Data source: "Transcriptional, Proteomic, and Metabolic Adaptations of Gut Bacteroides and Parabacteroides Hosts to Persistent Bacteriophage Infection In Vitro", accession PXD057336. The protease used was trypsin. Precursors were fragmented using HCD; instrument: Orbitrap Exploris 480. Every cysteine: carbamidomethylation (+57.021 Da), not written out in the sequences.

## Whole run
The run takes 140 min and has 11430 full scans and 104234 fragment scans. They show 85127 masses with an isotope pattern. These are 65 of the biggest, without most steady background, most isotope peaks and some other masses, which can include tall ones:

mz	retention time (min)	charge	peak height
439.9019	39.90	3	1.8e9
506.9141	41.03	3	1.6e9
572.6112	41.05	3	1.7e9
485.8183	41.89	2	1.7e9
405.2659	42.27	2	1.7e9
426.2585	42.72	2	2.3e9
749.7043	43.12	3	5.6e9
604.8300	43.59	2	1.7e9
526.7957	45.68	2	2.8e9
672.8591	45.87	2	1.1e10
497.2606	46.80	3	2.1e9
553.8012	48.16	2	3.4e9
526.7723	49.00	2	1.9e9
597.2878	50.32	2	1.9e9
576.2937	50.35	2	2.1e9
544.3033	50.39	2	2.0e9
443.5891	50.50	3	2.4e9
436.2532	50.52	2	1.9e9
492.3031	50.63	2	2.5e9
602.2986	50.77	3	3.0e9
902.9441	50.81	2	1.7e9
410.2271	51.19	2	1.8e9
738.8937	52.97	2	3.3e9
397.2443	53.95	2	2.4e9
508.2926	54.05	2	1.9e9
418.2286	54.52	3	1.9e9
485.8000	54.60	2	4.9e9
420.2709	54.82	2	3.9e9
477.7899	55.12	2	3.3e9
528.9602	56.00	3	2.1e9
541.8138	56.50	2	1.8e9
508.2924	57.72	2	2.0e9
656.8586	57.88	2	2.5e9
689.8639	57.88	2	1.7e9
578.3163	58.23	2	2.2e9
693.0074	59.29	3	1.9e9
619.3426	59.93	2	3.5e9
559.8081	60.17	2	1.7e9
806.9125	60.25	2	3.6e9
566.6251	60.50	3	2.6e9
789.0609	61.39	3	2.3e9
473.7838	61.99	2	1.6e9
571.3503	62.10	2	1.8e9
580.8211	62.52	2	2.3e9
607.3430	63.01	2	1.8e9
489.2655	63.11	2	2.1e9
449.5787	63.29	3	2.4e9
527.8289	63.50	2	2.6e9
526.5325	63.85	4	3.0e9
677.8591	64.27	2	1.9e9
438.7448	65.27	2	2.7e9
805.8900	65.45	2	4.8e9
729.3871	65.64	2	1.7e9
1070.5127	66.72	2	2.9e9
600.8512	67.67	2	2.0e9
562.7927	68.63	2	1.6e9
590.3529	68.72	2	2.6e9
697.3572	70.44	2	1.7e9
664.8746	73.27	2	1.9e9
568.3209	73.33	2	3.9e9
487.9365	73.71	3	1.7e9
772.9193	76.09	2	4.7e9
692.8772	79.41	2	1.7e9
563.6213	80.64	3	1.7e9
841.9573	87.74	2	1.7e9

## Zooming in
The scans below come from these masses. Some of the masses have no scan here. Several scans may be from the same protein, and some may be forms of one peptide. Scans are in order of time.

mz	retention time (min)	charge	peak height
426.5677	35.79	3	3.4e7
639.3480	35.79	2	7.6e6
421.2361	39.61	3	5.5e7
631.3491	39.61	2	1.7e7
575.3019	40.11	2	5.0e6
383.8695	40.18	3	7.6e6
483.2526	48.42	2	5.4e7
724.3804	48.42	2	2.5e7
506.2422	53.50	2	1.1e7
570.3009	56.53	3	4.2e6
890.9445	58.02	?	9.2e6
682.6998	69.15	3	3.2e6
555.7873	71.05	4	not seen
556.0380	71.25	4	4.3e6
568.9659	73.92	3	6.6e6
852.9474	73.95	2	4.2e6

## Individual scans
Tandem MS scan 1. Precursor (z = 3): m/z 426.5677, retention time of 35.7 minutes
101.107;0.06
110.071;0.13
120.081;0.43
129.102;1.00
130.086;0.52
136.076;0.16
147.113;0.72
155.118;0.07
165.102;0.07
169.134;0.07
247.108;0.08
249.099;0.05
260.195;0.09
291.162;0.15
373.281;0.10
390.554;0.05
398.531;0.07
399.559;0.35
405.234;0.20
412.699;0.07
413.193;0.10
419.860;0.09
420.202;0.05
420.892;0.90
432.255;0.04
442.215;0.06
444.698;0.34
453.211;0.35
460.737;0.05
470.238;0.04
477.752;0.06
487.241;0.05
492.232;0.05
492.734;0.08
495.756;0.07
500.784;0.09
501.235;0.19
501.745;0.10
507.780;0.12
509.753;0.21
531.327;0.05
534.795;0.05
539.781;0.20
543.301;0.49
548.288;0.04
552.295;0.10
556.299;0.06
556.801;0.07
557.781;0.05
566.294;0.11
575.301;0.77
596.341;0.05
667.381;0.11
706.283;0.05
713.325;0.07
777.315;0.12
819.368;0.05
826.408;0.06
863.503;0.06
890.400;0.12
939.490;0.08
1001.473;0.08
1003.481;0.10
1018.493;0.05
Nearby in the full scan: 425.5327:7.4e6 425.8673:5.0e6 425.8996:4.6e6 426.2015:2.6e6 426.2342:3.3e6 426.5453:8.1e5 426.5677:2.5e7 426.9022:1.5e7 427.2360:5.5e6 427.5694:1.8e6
Ions assigned: 147.113 = y1+; 260.195 = y2+; 373.281 = y3+; 539.781 = y9++; 575.301 = y10++; 453.211 = b8++; 1018.493 = b9+; 509.753 = b9++; 566.294 = b10++; 129.102 = y1-H2O+; 130.086 = y1-NH3+; 507.780 = y9-CH4SO++; 543.301 = y10-CH4SO++; 120.081 = b3-H2O++; 444.698 = b8-NH3++; 1001.473 = b9-NH3+; 501.235 = b9-NH3++; 557.781 = b10-NH3++; 101.107 = a1+; 405.234 = precursor-CH4SO+++; 420.892 = precursor-NH3+++
Leading candidate: KAGM[Oxidation]TREDLLK
Match confidence: very strong, 99%
Protein: Malate dehydrogenase (DWX27_13825, A0A3E4KWU2, Bacteroides intestinalis)
Probable co-eluting peptide: FQHPVAGTYKK [z=3] - 413.193 = b3+; 596.341 = y5+; 667.381 = y6+; 863.503 = y8+

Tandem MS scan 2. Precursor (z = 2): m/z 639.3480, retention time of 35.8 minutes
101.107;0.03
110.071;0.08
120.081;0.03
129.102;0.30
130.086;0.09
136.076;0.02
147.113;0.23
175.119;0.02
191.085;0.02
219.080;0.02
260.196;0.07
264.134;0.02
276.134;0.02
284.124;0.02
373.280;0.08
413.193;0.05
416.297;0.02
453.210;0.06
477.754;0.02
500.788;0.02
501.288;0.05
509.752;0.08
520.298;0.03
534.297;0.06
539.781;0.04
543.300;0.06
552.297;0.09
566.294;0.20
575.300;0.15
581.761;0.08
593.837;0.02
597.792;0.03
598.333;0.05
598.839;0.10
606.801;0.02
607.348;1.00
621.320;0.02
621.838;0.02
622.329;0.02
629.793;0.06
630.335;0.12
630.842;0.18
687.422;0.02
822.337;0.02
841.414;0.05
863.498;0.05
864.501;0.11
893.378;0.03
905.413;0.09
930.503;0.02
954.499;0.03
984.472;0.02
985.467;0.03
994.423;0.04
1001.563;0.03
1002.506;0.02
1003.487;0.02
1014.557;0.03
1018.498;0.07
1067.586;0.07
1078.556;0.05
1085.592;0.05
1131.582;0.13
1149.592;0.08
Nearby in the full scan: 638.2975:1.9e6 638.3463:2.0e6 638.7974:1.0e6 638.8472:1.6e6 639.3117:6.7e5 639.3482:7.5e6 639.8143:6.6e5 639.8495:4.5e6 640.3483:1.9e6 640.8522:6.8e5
The same neutral mass as scan 1, in a different charge state and at about the same time. Recurring here: scan 1's b9+, b9++, b10++, y1+, y2+, y3+, y9++ and y10++.
Ions assigned: 147.113 = y1+; 260.196 = y2+; 373.280 = y3+; 1078.556 = y9+; 539.781 = y9++; 1149.592 = y10+; 575.300 = y10++; 905.413 = b8+; 453.210 = b8++; 1018.498 = b9+; 509.752 = b9++; 1131.582 = b10+; 566.294 = b10++; 129.102 = y1-H2O+; 130.086 = y1-NH3+; 1014.557 = y9-CH4SO+; 1085.592 = y10-CH4SO+; 543.300 = y10-CH4SO++; 841.414 = b8-CH4SO+; 954.499 = b9-CH4SO+; 1067.586 = b10-CH4SO+; 101.107 = a1+; 607.348 = precursor-CH4SO++
Leading candidate: KAGM[Oxidation]TREDLLK
Match confidence: very strong, 99%
Protein: Malate dehydrogenase (DWX27_13825, A0A3E4KWU2, Bacteroides intestinalis)

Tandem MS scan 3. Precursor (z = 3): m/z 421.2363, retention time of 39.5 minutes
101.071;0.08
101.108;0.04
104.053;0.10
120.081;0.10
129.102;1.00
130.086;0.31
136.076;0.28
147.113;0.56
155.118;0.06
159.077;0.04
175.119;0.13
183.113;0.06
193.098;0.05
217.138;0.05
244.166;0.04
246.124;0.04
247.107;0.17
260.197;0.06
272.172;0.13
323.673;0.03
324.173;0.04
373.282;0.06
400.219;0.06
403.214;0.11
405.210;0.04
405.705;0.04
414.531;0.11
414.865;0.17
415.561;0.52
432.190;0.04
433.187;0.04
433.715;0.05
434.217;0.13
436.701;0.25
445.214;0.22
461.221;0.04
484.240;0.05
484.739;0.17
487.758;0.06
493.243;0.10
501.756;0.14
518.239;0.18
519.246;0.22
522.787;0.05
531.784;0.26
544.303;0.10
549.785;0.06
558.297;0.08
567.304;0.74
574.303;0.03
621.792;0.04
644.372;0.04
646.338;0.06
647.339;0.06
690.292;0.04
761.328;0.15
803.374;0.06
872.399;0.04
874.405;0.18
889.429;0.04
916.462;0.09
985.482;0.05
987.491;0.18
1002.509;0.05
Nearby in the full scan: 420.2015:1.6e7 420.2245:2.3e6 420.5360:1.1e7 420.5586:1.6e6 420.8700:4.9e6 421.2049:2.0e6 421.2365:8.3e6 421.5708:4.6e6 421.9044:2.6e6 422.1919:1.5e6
Relative to scan 1, this peptide measures about 15.99 Da lighter. The peaks in common include scan 1's y1+, y2+ and y3+. Shifted by that mass, divided by the ion's charge: scan 1's b8++ to 445.214, b9+ to 1002.509, b9++ to 501.756, b10++ to 558.297, y9++ to 531.784.
Ions assigned: 147.113 = y1+; 260.197 = y2+; 373.282 = y3+; 531.784 = y9++; 567.304 = y10++; 889.429 = b8+; 445.214 = b8++; 1002.509 = b9+; 501.756 = b9++; 558.297 = b10++; 129.102 = y1-H2O+; 130.086 = y1-NH3+; 183.113 = b2-NH3+; 120.081 = b3-H2O++; 872.399 = b8-NH3+; 436.701 = b8-NH3++; 985.482 = b9-NH3+; 493.243 = b9-NH3++; 549.785 = b10-NH3++; 101.108 = a1+; 415.561 = precursor-NH3+++; 518.239 = internal-MTRE; 104.053 = M immonium
Leading candidate: KAGMTREDLLK
Match confidence: very strong, 99%
Protein: Malate dehydrogenase (DWX27_13825, A0A3E4KWU2, Bacteroides intestinalis)

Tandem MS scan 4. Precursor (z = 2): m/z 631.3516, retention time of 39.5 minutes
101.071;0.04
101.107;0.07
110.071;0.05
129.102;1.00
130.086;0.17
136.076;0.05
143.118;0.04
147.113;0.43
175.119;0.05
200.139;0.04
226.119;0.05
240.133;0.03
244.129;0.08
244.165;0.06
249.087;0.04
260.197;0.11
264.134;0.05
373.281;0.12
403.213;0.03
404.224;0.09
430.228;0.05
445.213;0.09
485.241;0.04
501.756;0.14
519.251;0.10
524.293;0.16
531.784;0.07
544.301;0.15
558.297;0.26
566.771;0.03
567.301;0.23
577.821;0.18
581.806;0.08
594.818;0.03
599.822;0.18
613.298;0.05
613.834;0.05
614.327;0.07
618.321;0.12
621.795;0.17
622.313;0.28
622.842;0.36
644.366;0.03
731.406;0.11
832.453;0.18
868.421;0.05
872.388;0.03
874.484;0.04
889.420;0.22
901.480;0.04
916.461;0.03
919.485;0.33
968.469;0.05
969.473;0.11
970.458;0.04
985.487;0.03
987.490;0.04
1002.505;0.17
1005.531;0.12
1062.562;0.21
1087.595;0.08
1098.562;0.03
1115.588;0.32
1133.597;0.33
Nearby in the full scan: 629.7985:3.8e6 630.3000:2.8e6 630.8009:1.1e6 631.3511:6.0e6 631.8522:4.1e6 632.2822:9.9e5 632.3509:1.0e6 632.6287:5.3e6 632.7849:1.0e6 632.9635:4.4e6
The same neutral mass as scan 3, in a different charge state and at about the same time. The peaks in common include that scan's b9+, b9++, b10++, y1+, y2+, y3+, y9++ and y10++.
Ions assigned: 147.113 = y1+; 260.197 = y2+; 373.281 = y3+; 1005.531 = y8+; 1062.562 = y9+; 531.784 = y9++; 1133.597 = y10+; 567.301 = y10++; 200.139 = b2+; 889.420 = b8+; 445.213 = b8++; 1002.505 = b9+; 501.756 = b9++; 1115.588 = b10+; 558.297 = b10++; 129.102 = y1-H2O+; 130.086 = y1-NH3+; 240.133 = b3-NH3+; 872.388 = b8-NH3+; 1098.562 = b10-NH3+; 101.107 = a1+; 1087.595 = a10+; 622.842 = precursor-NH3++
Leading candidate: KAGMTREDLLK
Match confidence: very strong, 99%
Protein: Malate dehydrogenase (DWX27_13825, A0A3E4KWU2, Bacteroides intestinalis)

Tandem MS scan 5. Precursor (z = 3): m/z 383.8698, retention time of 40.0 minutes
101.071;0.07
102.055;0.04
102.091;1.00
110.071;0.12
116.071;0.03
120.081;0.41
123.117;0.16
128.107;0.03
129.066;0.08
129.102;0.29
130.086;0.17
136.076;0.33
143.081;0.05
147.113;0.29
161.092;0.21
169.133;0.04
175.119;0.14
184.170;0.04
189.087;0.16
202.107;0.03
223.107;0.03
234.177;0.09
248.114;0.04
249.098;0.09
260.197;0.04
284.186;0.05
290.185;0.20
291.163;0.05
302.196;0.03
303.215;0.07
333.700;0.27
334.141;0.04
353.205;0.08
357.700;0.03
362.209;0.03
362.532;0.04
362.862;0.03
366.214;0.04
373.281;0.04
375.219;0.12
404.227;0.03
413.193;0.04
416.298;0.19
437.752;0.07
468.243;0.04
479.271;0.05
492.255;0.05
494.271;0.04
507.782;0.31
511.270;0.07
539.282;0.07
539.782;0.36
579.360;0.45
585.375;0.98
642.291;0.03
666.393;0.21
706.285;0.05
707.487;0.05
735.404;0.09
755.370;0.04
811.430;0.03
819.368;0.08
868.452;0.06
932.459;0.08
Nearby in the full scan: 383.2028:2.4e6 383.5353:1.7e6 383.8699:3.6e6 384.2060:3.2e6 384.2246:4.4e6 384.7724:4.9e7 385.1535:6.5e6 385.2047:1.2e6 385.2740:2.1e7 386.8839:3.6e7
Relative to scan 1, this peptide measures about 128.09 Da lighter. Shared peaks include that scan's y1+, y2+, y3+ and y9++.
Ions assigned: 147.113 = y1+; 260.197 = y2+; 373.281 = y3+; 437.752 = y7++; 511.270 = y8++; 539.782 = y9++; 129.066 = b2+; 129.102 = y1-H2O+; 130.086 = y1-NH3+; 479.271 = y8-CH4SO++; 507.782 = y9-CH4SO++; 101.071 = a2+; 102.055 = E immonium
Leading candidate: AGM[Oxidation]TREDLLK
Match confidence: strong, 90%
Protein: Malate dehydrogenase (DWX27_13825, A0A3E4KWU2, Bacteroides intestinalis)
Probable co-eluting peptide: FQHPVAGTYK [z=3] - 413.193 = b3+; 468.243 = y4+; 539.282 = y5+; 735.404 = y7+

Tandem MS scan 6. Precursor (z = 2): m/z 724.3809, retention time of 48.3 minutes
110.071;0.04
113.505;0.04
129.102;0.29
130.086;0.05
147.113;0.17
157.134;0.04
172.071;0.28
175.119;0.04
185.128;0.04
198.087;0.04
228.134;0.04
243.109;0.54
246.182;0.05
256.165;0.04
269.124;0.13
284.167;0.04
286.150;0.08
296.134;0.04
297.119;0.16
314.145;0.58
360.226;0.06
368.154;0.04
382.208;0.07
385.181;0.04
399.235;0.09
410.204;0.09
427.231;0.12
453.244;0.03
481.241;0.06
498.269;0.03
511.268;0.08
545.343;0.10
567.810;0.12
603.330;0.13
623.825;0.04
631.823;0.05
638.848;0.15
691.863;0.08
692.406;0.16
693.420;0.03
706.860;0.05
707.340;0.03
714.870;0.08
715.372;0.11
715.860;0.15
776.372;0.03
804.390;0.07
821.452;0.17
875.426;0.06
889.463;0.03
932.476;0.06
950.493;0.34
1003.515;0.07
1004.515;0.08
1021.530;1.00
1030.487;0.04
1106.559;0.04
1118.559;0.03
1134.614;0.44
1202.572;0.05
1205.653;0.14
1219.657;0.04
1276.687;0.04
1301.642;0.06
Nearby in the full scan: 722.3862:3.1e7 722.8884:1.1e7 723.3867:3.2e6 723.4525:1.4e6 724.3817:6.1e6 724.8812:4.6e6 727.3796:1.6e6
Ions assigned: 147.113 = y1+; 246.182 = y2+; 360.226 = y3+; 545.343 = y5+; 692.406 = y6+; 821.452 = y7+; 950.493 = y8+; 1021.530 = y9+; 511.268 = y9++; 1134.614 = y10+; 567.810 = y10++; 1205.653 = y11+; 603.330 = y11++; 1276.687 = y12+; 638.848 = y12++; 172.071 = b2+; 243.109 = b3+; 314.145 = b4+; 427.231 = b5+; 498.269 = b6+; 1202.572 = b12+; 1301.642 = b13+; 129.102 = y1-H2O+; 130.086 = y1-NH3+; 932.476 = y8-H2O+; 1003.515 = y9-H2O+; 296.134 = b4-H2O+; 297.119 = b4-NH3+; 410.204 = b5-NH3+; 481.241 = b6-NH3+; 286.150 = a4+; 399.235 = a5+; 715.372 = precursor-H2O++; 715.860 = precursor-NH3++; 157.134 = internal-AI-CO; 185.128 = internal-AI; 256.165 = internal-AAI; 1004.515 = y9-H2O+ iso1
Leading candidate: GNAAIAEEFGKNVK
Match confidence: very strong, 99%
Protein: Malate dehydrogenase (DWX27_13825, A0A3E4KWU2, Bacteroides intestinalis)

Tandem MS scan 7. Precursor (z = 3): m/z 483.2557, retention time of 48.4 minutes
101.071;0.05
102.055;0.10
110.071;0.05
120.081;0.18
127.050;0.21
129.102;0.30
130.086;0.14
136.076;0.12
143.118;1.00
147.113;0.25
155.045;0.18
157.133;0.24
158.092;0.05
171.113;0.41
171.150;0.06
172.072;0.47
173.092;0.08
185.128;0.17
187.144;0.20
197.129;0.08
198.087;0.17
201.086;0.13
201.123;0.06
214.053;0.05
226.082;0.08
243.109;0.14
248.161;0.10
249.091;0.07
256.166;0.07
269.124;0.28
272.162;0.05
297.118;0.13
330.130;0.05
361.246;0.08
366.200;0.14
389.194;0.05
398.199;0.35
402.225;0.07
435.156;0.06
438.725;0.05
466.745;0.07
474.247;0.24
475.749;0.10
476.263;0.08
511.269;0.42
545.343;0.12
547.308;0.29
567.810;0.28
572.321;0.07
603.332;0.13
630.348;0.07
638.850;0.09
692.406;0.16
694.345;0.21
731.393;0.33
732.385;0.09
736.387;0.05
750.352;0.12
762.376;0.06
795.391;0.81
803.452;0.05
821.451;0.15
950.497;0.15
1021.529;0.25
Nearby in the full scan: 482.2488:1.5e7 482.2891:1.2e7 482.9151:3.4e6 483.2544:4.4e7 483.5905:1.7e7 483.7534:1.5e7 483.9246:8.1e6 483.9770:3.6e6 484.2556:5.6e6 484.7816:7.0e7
Same neutral mass as scan 6, in a different charge state and at about the same time. Recurring here: that scan's y6+, y7+, y8+, y9+, y9++, y10++, y11++ and y12++.
Ions assigned: 147.113 = y1+; 545.343 = y5+; 692.406 = y6+; 821.451 = y7+; 950.497 = y8+; 475.749 = y8++; 1021.529 = y9+; 511.269 = y9++; 567.810 = y10++; 603.332 = y11++; 638.850 = y12++; 172.072 = b2+; 243.109 = b3+; 129.102 = y1-H2O+; 130.086 = y1-NH3+; 402.225 = y7-H2O++; 466.745 = y8-H2O++; 155.045 = b2-NH3+; 226.082 = b3-NH3+; 297.118 = b4-NH3+; 256.166 = internal-AAI; 330.130 = internal-AEE; 102.055 = E immonium; 120.081 = F immonium
Leading candidate: GNAAIAEEFGKNVK
Match confidence: very strong, 99%
Protein: Malate dehydrogenase (DWX27_13825, A0A3E4KWU2, Bacteroides intestinalis)
Probable co-eluting peptide: AVTM[Oxidation]ADITK [z=2] - 171.113 = b2+; 248.161 = y2+; 272.162 = b3+; 361.246 = y3+; 547.308 = y5+; 694.345 = y6+; 795.391 = y7+

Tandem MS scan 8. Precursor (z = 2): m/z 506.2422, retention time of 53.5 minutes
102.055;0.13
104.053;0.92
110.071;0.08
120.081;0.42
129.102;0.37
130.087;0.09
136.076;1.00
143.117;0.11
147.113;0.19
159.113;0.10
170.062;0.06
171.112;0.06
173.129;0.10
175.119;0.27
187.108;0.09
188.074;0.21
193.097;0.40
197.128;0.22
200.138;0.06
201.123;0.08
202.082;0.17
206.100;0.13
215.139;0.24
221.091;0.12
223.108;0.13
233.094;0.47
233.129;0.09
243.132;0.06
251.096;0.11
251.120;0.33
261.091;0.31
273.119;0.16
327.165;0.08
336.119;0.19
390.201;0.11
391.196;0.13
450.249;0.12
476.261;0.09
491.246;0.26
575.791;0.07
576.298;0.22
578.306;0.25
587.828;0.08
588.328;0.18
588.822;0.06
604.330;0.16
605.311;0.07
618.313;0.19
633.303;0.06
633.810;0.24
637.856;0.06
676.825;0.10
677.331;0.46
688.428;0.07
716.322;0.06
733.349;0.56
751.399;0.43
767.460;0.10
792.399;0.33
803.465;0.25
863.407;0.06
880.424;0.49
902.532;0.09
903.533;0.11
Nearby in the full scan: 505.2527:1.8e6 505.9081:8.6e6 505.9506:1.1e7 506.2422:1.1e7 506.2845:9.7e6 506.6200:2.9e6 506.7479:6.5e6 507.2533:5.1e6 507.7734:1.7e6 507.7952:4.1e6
Ions assigned: 147.113 = y1+; 390.201 = y3+; 491.246 = y4+; 604.330 = y5+; 751.399 = y6+; 261.091 = b2+; 129.102 = y1-H2O+; 130.087 = y1-NH3+; 863.407 = y7-NH3+; 233.094 = a2+; 102.055 = E immonium; 104.053 = M immonium; 120.081 = F immonium
Leading candidate: MEFLTNEK
Match confidence: very strong, 99%
Protein: Malate dehydrogenase (DWX27_13825, A0A3E4KWU2, Bacteroides intestinalis)

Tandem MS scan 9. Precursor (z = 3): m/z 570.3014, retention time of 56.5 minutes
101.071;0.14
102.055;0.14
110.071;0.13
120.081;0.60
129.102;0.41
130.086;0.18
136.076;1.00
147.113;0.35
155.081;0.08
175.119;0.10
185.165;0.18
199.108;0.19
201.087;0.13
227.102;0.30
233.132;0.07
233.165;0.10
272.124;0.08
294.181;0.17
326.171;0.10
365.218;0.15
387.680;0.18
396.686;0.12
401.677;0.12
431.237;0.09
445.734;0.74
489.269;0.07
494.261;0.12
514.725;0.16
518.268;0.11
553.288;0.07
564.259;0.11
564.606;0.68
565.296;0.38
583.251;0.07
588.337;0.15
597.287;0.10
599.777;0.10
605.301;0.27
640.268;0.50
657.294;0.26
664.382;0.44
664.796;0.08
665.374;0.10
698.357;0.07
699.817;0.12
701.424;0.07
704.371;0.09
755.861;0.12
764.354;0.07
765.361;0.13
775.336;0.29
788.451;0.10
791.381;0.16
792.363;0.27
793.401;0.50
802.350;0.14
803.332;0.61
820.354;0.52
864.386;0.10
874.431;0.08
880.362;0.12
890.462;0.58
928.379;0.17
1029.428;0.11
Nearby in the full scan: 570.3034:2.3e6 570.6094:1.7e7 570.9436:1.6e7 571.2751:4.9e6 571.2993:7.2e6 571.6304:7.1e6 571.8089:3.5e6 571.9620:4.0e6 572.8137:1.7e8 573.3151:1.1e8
Ions assigned: 175.119 = y1+; 431.237 = y5+; 518.268 = y6+; 605.301 = y7+; 704.371 = y8+; 201.087 = b2+; 874.431 = b8-H2O+; 494.261 = b9-H2O++; 102.055 = a1+; 136.076 = Y immonium
Leading candidate: EALTDAKYIVSSGGAAR
Match confidence: strong, 90%
Protein: Malate dehydrogenase (DWX27_13825, A0A3E4KWU2, Bacteroides intestinalis)
Probable co-eluting peptide: QADREGYPEVAEAFK [z=3] - 147.113 = y1+; 294.181 = y2+; 365.218 = y3+; 565.296 = y5+; 657.294 = b6+; 820.354 = b7+; 890.462 = y8+

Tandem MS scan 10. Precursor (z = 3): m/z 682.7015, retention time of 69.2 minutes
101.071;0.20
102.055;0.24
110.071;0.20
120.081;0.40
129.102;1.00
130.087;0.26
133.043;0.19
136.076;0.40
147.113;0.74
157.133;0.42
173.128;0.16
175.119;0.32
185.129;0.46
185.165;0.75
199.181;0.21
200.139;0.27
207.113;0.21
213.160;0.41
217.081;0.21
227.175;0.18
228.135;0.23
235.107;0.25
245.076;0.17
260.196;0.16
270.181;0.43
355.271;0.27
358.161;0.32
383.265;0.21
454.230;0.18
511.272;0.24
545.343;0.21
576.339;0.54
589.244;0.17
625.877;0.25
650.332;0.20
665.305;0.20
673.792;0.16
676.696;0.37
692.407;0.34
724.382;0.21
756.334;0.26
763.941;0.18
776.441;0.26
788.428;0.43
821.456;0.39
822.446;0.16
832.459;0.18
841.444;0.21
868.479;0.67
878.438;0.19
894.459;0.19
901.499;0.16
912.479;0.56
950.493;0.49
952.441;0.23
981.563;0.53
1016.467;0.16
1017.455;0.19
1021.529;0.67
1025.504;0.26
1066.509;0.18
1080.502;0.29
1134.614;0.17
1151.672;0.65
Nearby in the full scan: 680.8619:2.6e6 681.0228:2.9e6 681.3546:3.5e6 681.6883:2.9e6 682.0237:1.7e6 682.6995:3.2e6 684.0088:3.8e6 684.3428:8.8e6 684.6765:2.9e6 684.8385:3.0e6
Against scan 6, this peptide measures about 598.34 Da heavier. Shared peaks include that scan's y1+, y5+, y6+, y7+, y8+, y9+, y9++ and y10+. Moved by the same mass: scan 6's b3+ to 841.444 (b8+ here), b4+ to 912.479 (b9+ here).
Ions assigned: 147.113 = y1+; 545.343 = y5+; 692.407 = y6+; 821.456 = y7+; 950.493 = y8+; 1021.529 = y9+; 511.272 = y9++; 1134.614 = y10+; 724.382 = y14++; 788.428 = y15++; 245.076 = b2+; 358.161 = b3+; 841.444 = b8+; 912.479 = b9+; 129.102 = y1-H2O+; 130.087 = y1-NH3+; 894.459 = b9-H2O+; 102.055 = a1+; 217.081 = a2+; 676.696 = precursor-H2O+++; 355.271 = internal-LLK; 120.081 = F immonium
Leading candidate: EDLLKGNAAIAEEFGKNVK
Match confidence: very strong, 99%
Protein: Malate dehydrogenase (DWX27_13825, A0A3E4KWU2, Bacteroides intestinalis)

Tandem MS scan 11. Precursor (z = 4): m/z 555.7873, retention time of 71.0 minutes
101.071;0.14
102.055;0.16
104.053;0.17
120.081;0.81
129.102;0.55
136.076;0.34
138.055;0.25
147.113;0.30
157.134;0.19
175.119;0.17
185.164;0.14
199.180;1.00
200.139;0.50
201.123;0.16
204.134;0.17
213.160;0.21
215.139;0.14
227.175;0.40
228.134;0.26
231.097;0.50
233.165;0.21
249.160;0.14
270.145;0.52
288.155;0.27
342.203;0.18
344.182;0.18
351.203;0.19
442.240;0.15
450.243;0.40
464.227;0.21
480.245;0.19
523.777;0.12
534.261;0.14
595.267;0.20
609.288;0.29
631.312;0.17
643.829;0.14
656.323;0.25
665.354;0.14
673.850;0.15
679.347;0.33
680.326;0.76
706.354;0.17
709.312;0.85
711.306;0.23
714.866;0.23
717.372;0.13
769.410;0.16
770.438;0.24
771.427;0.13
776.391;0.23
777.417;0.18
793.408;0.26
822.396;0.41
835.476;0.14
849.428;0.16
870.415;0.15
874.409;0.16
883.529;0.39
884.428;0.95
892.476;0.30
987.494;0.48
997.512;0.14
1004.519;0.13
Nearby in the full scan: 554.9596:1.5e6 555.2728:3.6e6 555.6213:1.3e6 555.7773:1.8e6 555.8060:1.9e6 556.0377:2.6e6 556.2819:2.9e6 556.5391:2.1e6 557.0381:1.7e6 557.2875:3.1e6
Ions assigned: 147.113 = y1+; 204.134 = y2+; 351.203 = y3+; 523.777 = y19++++; 874.409 = b8+; 987.494 = b9+; 643.829 = b12++; 679.347 = b13++; 129.102 = y1-H2O+; 101.071 = a2+; 102.055 = E immonium; 104.053 = M immonium; 120.081 = F immonium
Leading candidate: AGMTREDLLKGNAEIAAQFGK
Match confidence: moderate, 75%
Next best: other (very weak, 25%)
Protein: a variant or close relative of Malate dehydrogenase (DWX27_13825, A0A3E4KWU2, Bacteroides intestinalis), if the peptide is right
Probable co-eluting peptide: SSLINMMTGR [z=2] - 175.119 = y1+; 288.155 = b3+; 464.227 = y4+; 595.267 = y5+; 709.312 = y6+; 822.396 = y7+

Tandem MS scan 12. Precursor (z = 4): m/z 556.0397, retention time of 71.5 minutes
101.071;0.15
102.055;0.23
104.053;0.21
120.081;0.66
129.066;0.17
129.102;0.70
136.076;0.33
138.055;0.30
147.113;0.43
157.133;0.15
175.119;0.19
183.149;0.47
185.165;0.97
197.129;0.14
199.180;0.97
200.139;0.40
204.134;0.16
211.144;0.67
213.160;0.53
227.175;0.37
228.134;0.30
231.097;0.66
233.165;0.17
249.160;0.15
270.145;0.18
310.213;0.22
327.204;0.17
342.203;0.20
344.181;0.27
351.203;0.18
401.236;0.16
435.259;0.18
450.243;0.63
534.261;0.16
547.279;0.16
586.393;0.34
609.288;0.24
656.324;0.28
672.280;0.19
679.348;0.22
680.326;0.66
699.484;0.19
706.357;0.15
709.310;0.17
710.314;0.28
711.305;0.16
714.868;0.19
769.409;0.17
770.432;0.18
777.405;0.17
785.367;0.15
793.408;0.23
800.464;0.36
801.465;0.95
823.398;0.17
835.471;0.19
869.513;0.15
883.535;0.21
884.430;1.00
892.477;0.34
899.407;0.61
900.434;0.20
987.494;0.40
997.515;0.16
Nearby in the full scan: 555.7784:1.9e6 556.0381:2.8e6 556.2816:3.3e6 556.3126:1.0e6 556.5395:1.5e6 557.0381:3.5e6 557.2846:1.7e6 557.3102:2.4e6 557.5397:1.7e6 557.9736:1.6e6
Ions assigned: 147.113 = y1+; 204.134 = y2+; 351.203 = y3+; 609.288 = y5+; 680.326 = y6+; 793.408 = y7+; 129.066 = b2+; 987.494 = b9+; 679.348 = b13++; 714.868 = b14++; 129.102 = y1-H2O+; 706.357 = b14-NH3++; 101.071 = a2+; 102.055 = E immonium; 104.053 = M immonium; 120.081 = F immonium
Leading candidate: AGMTREDLLKGNAAIAEEFGK
Match confidence: strong, 90%
Protein: Malate dehydrogenase (DWX27_13825, A0A3E4KWU2, Bacteroides intestinalis)

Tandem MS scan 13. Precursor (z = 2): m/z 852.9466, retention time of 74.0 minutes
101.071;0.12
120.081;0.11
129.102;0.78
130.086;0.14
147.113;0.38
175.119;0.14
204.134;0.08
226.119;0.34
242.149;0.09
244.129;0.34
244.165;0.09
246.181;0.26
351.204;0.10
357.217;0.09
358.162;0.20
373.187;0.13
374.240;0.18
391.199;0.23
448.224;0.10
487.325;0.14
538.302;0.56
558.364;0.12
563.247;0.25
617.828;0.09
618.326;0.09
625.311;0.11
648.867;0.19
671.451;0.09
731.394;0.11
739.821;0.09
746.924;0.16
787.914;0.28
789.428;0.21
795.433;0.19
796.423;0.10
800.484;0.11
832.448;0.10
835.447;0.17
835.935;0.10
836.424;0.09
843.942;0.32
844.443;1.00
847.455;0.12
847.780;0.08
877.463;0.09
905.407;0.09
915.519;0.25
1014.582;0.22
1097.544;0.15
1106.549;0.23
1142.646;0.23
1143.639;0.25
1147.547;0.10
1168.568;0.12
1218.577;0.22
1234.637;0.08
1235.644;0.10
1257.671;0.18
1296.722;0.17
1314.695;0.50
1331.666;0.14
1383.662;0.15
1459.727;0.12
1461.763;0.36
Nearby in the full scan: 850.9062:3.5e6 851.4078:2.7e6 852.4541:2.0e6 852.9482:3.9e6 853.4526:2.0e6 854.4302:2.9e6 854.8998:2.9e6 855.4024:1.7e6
Ions assigned: 147.113 = y1+; 246.181 = y2+; 374.240 = y3+; 487.325 = y4+; 558.364 = y5+; 671.451 = y6+; 800.484 = y7+; 915.519 = y8+; 1014.582 = y9+; 1142.646 = y10+; 244.129 = b2+; 391.199 = b3+; 448.224 = b4+; 129.102 = y1-H2O+; 130.086 = y1-NH3+; 357.217 = y3-NH3+; 226.119 = b2-H2O+; 373.187 = b3-H2O+; 843.942 = precursor-NH3++; 358.162 = internal-DEL; 101.071 = Q immonium; 120.081 = F immonium; 844.443 = precursor-NH3++ iso1; 1143.639 = y10+ iso1
Leading candidate: DKFGNQVDELALQVK with an M+1 precursor
Match confidence: strong, 90%
Protein: Uncharacterized protein (DWZ95_11715, A0A3E4KTU7, Bacteroides intestinalis)

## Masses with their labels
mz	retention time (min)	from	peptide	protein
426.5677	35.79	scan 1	KAGM[Oxidation]TREDLLK	Malate dehydrogenase (A0A3E4KWU2)
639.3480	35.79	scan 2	KAGM[Oxidation]TREDLLK	Malate dehydrogenase (A0A3E4KWU2)
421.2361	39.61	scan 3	KAGMTREDLLK	Malate dehydrogenase (A0A3E4KWU2)
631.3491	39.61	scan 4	KAGMTREDLLK	Malate dehydrogenase (A0A3E4KWU2)
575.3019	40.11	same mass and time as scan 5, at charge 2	AGM[Oxidation]TREDLLK	Malate dehydrogenase (A0A3E4KWU2)
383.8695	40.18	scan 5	AGM[Oxidation]TREDLLK	Malate dehydrogenase (A0A3E4KWU2)
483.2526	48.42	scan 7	GNAAIAEEFGKNVK	Malate dehydrogenase (A0A3E4KWU2)
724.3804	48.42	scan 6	GNAAIAEEFGKNVK	Malate dehydrogenase (A0A3E4KWU2)
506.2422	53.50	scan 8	MEFLTNEK	Malate dehydrogenase (A0A3E4KWU2)
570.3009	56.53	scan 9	EALTDAKYIVSSGGAAR	Malate dehydrogenase (A0A3E4KWU2)
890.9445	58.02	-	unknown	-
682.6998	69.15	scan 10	EDLLKGNAAIAEEFGKNVK	Malate dehydrogenase (A0A3E4KWU2)
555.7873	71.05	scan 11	AGMTREDLLKGNAEIAAQFGK (uncertain)	a variant or close relative of Malate dehydrogenase (A0A3E4KWU2), if the peptide is right
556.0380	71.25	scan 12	AGMTREDLLKGNAAIAEEFGK	Malate dehydrogenase (A0A3E4KWU2)
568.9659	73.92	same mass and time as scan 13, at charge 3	DKFGNQVDELALQVK with an M+1 precursor	Uncharacterized protein (A0A3E4KTU7)
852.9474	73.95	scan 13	DKFGNQVDELALQVK with an M+1 precursor	Uncharacterized protein (A0A3E4KTU7)

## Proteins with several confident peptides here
- Scans 1, 2, 3, 4, 5, 6, 7, 8, 9, 10 and 12: 7 peptides of Malate dehydrogenase (DWX27_13825, A0A3E4KWU2, Bacteroides intestinalis). These scans cover residues 1-8 and 70-111 of its 333 residues. Scan 11 may belong here too.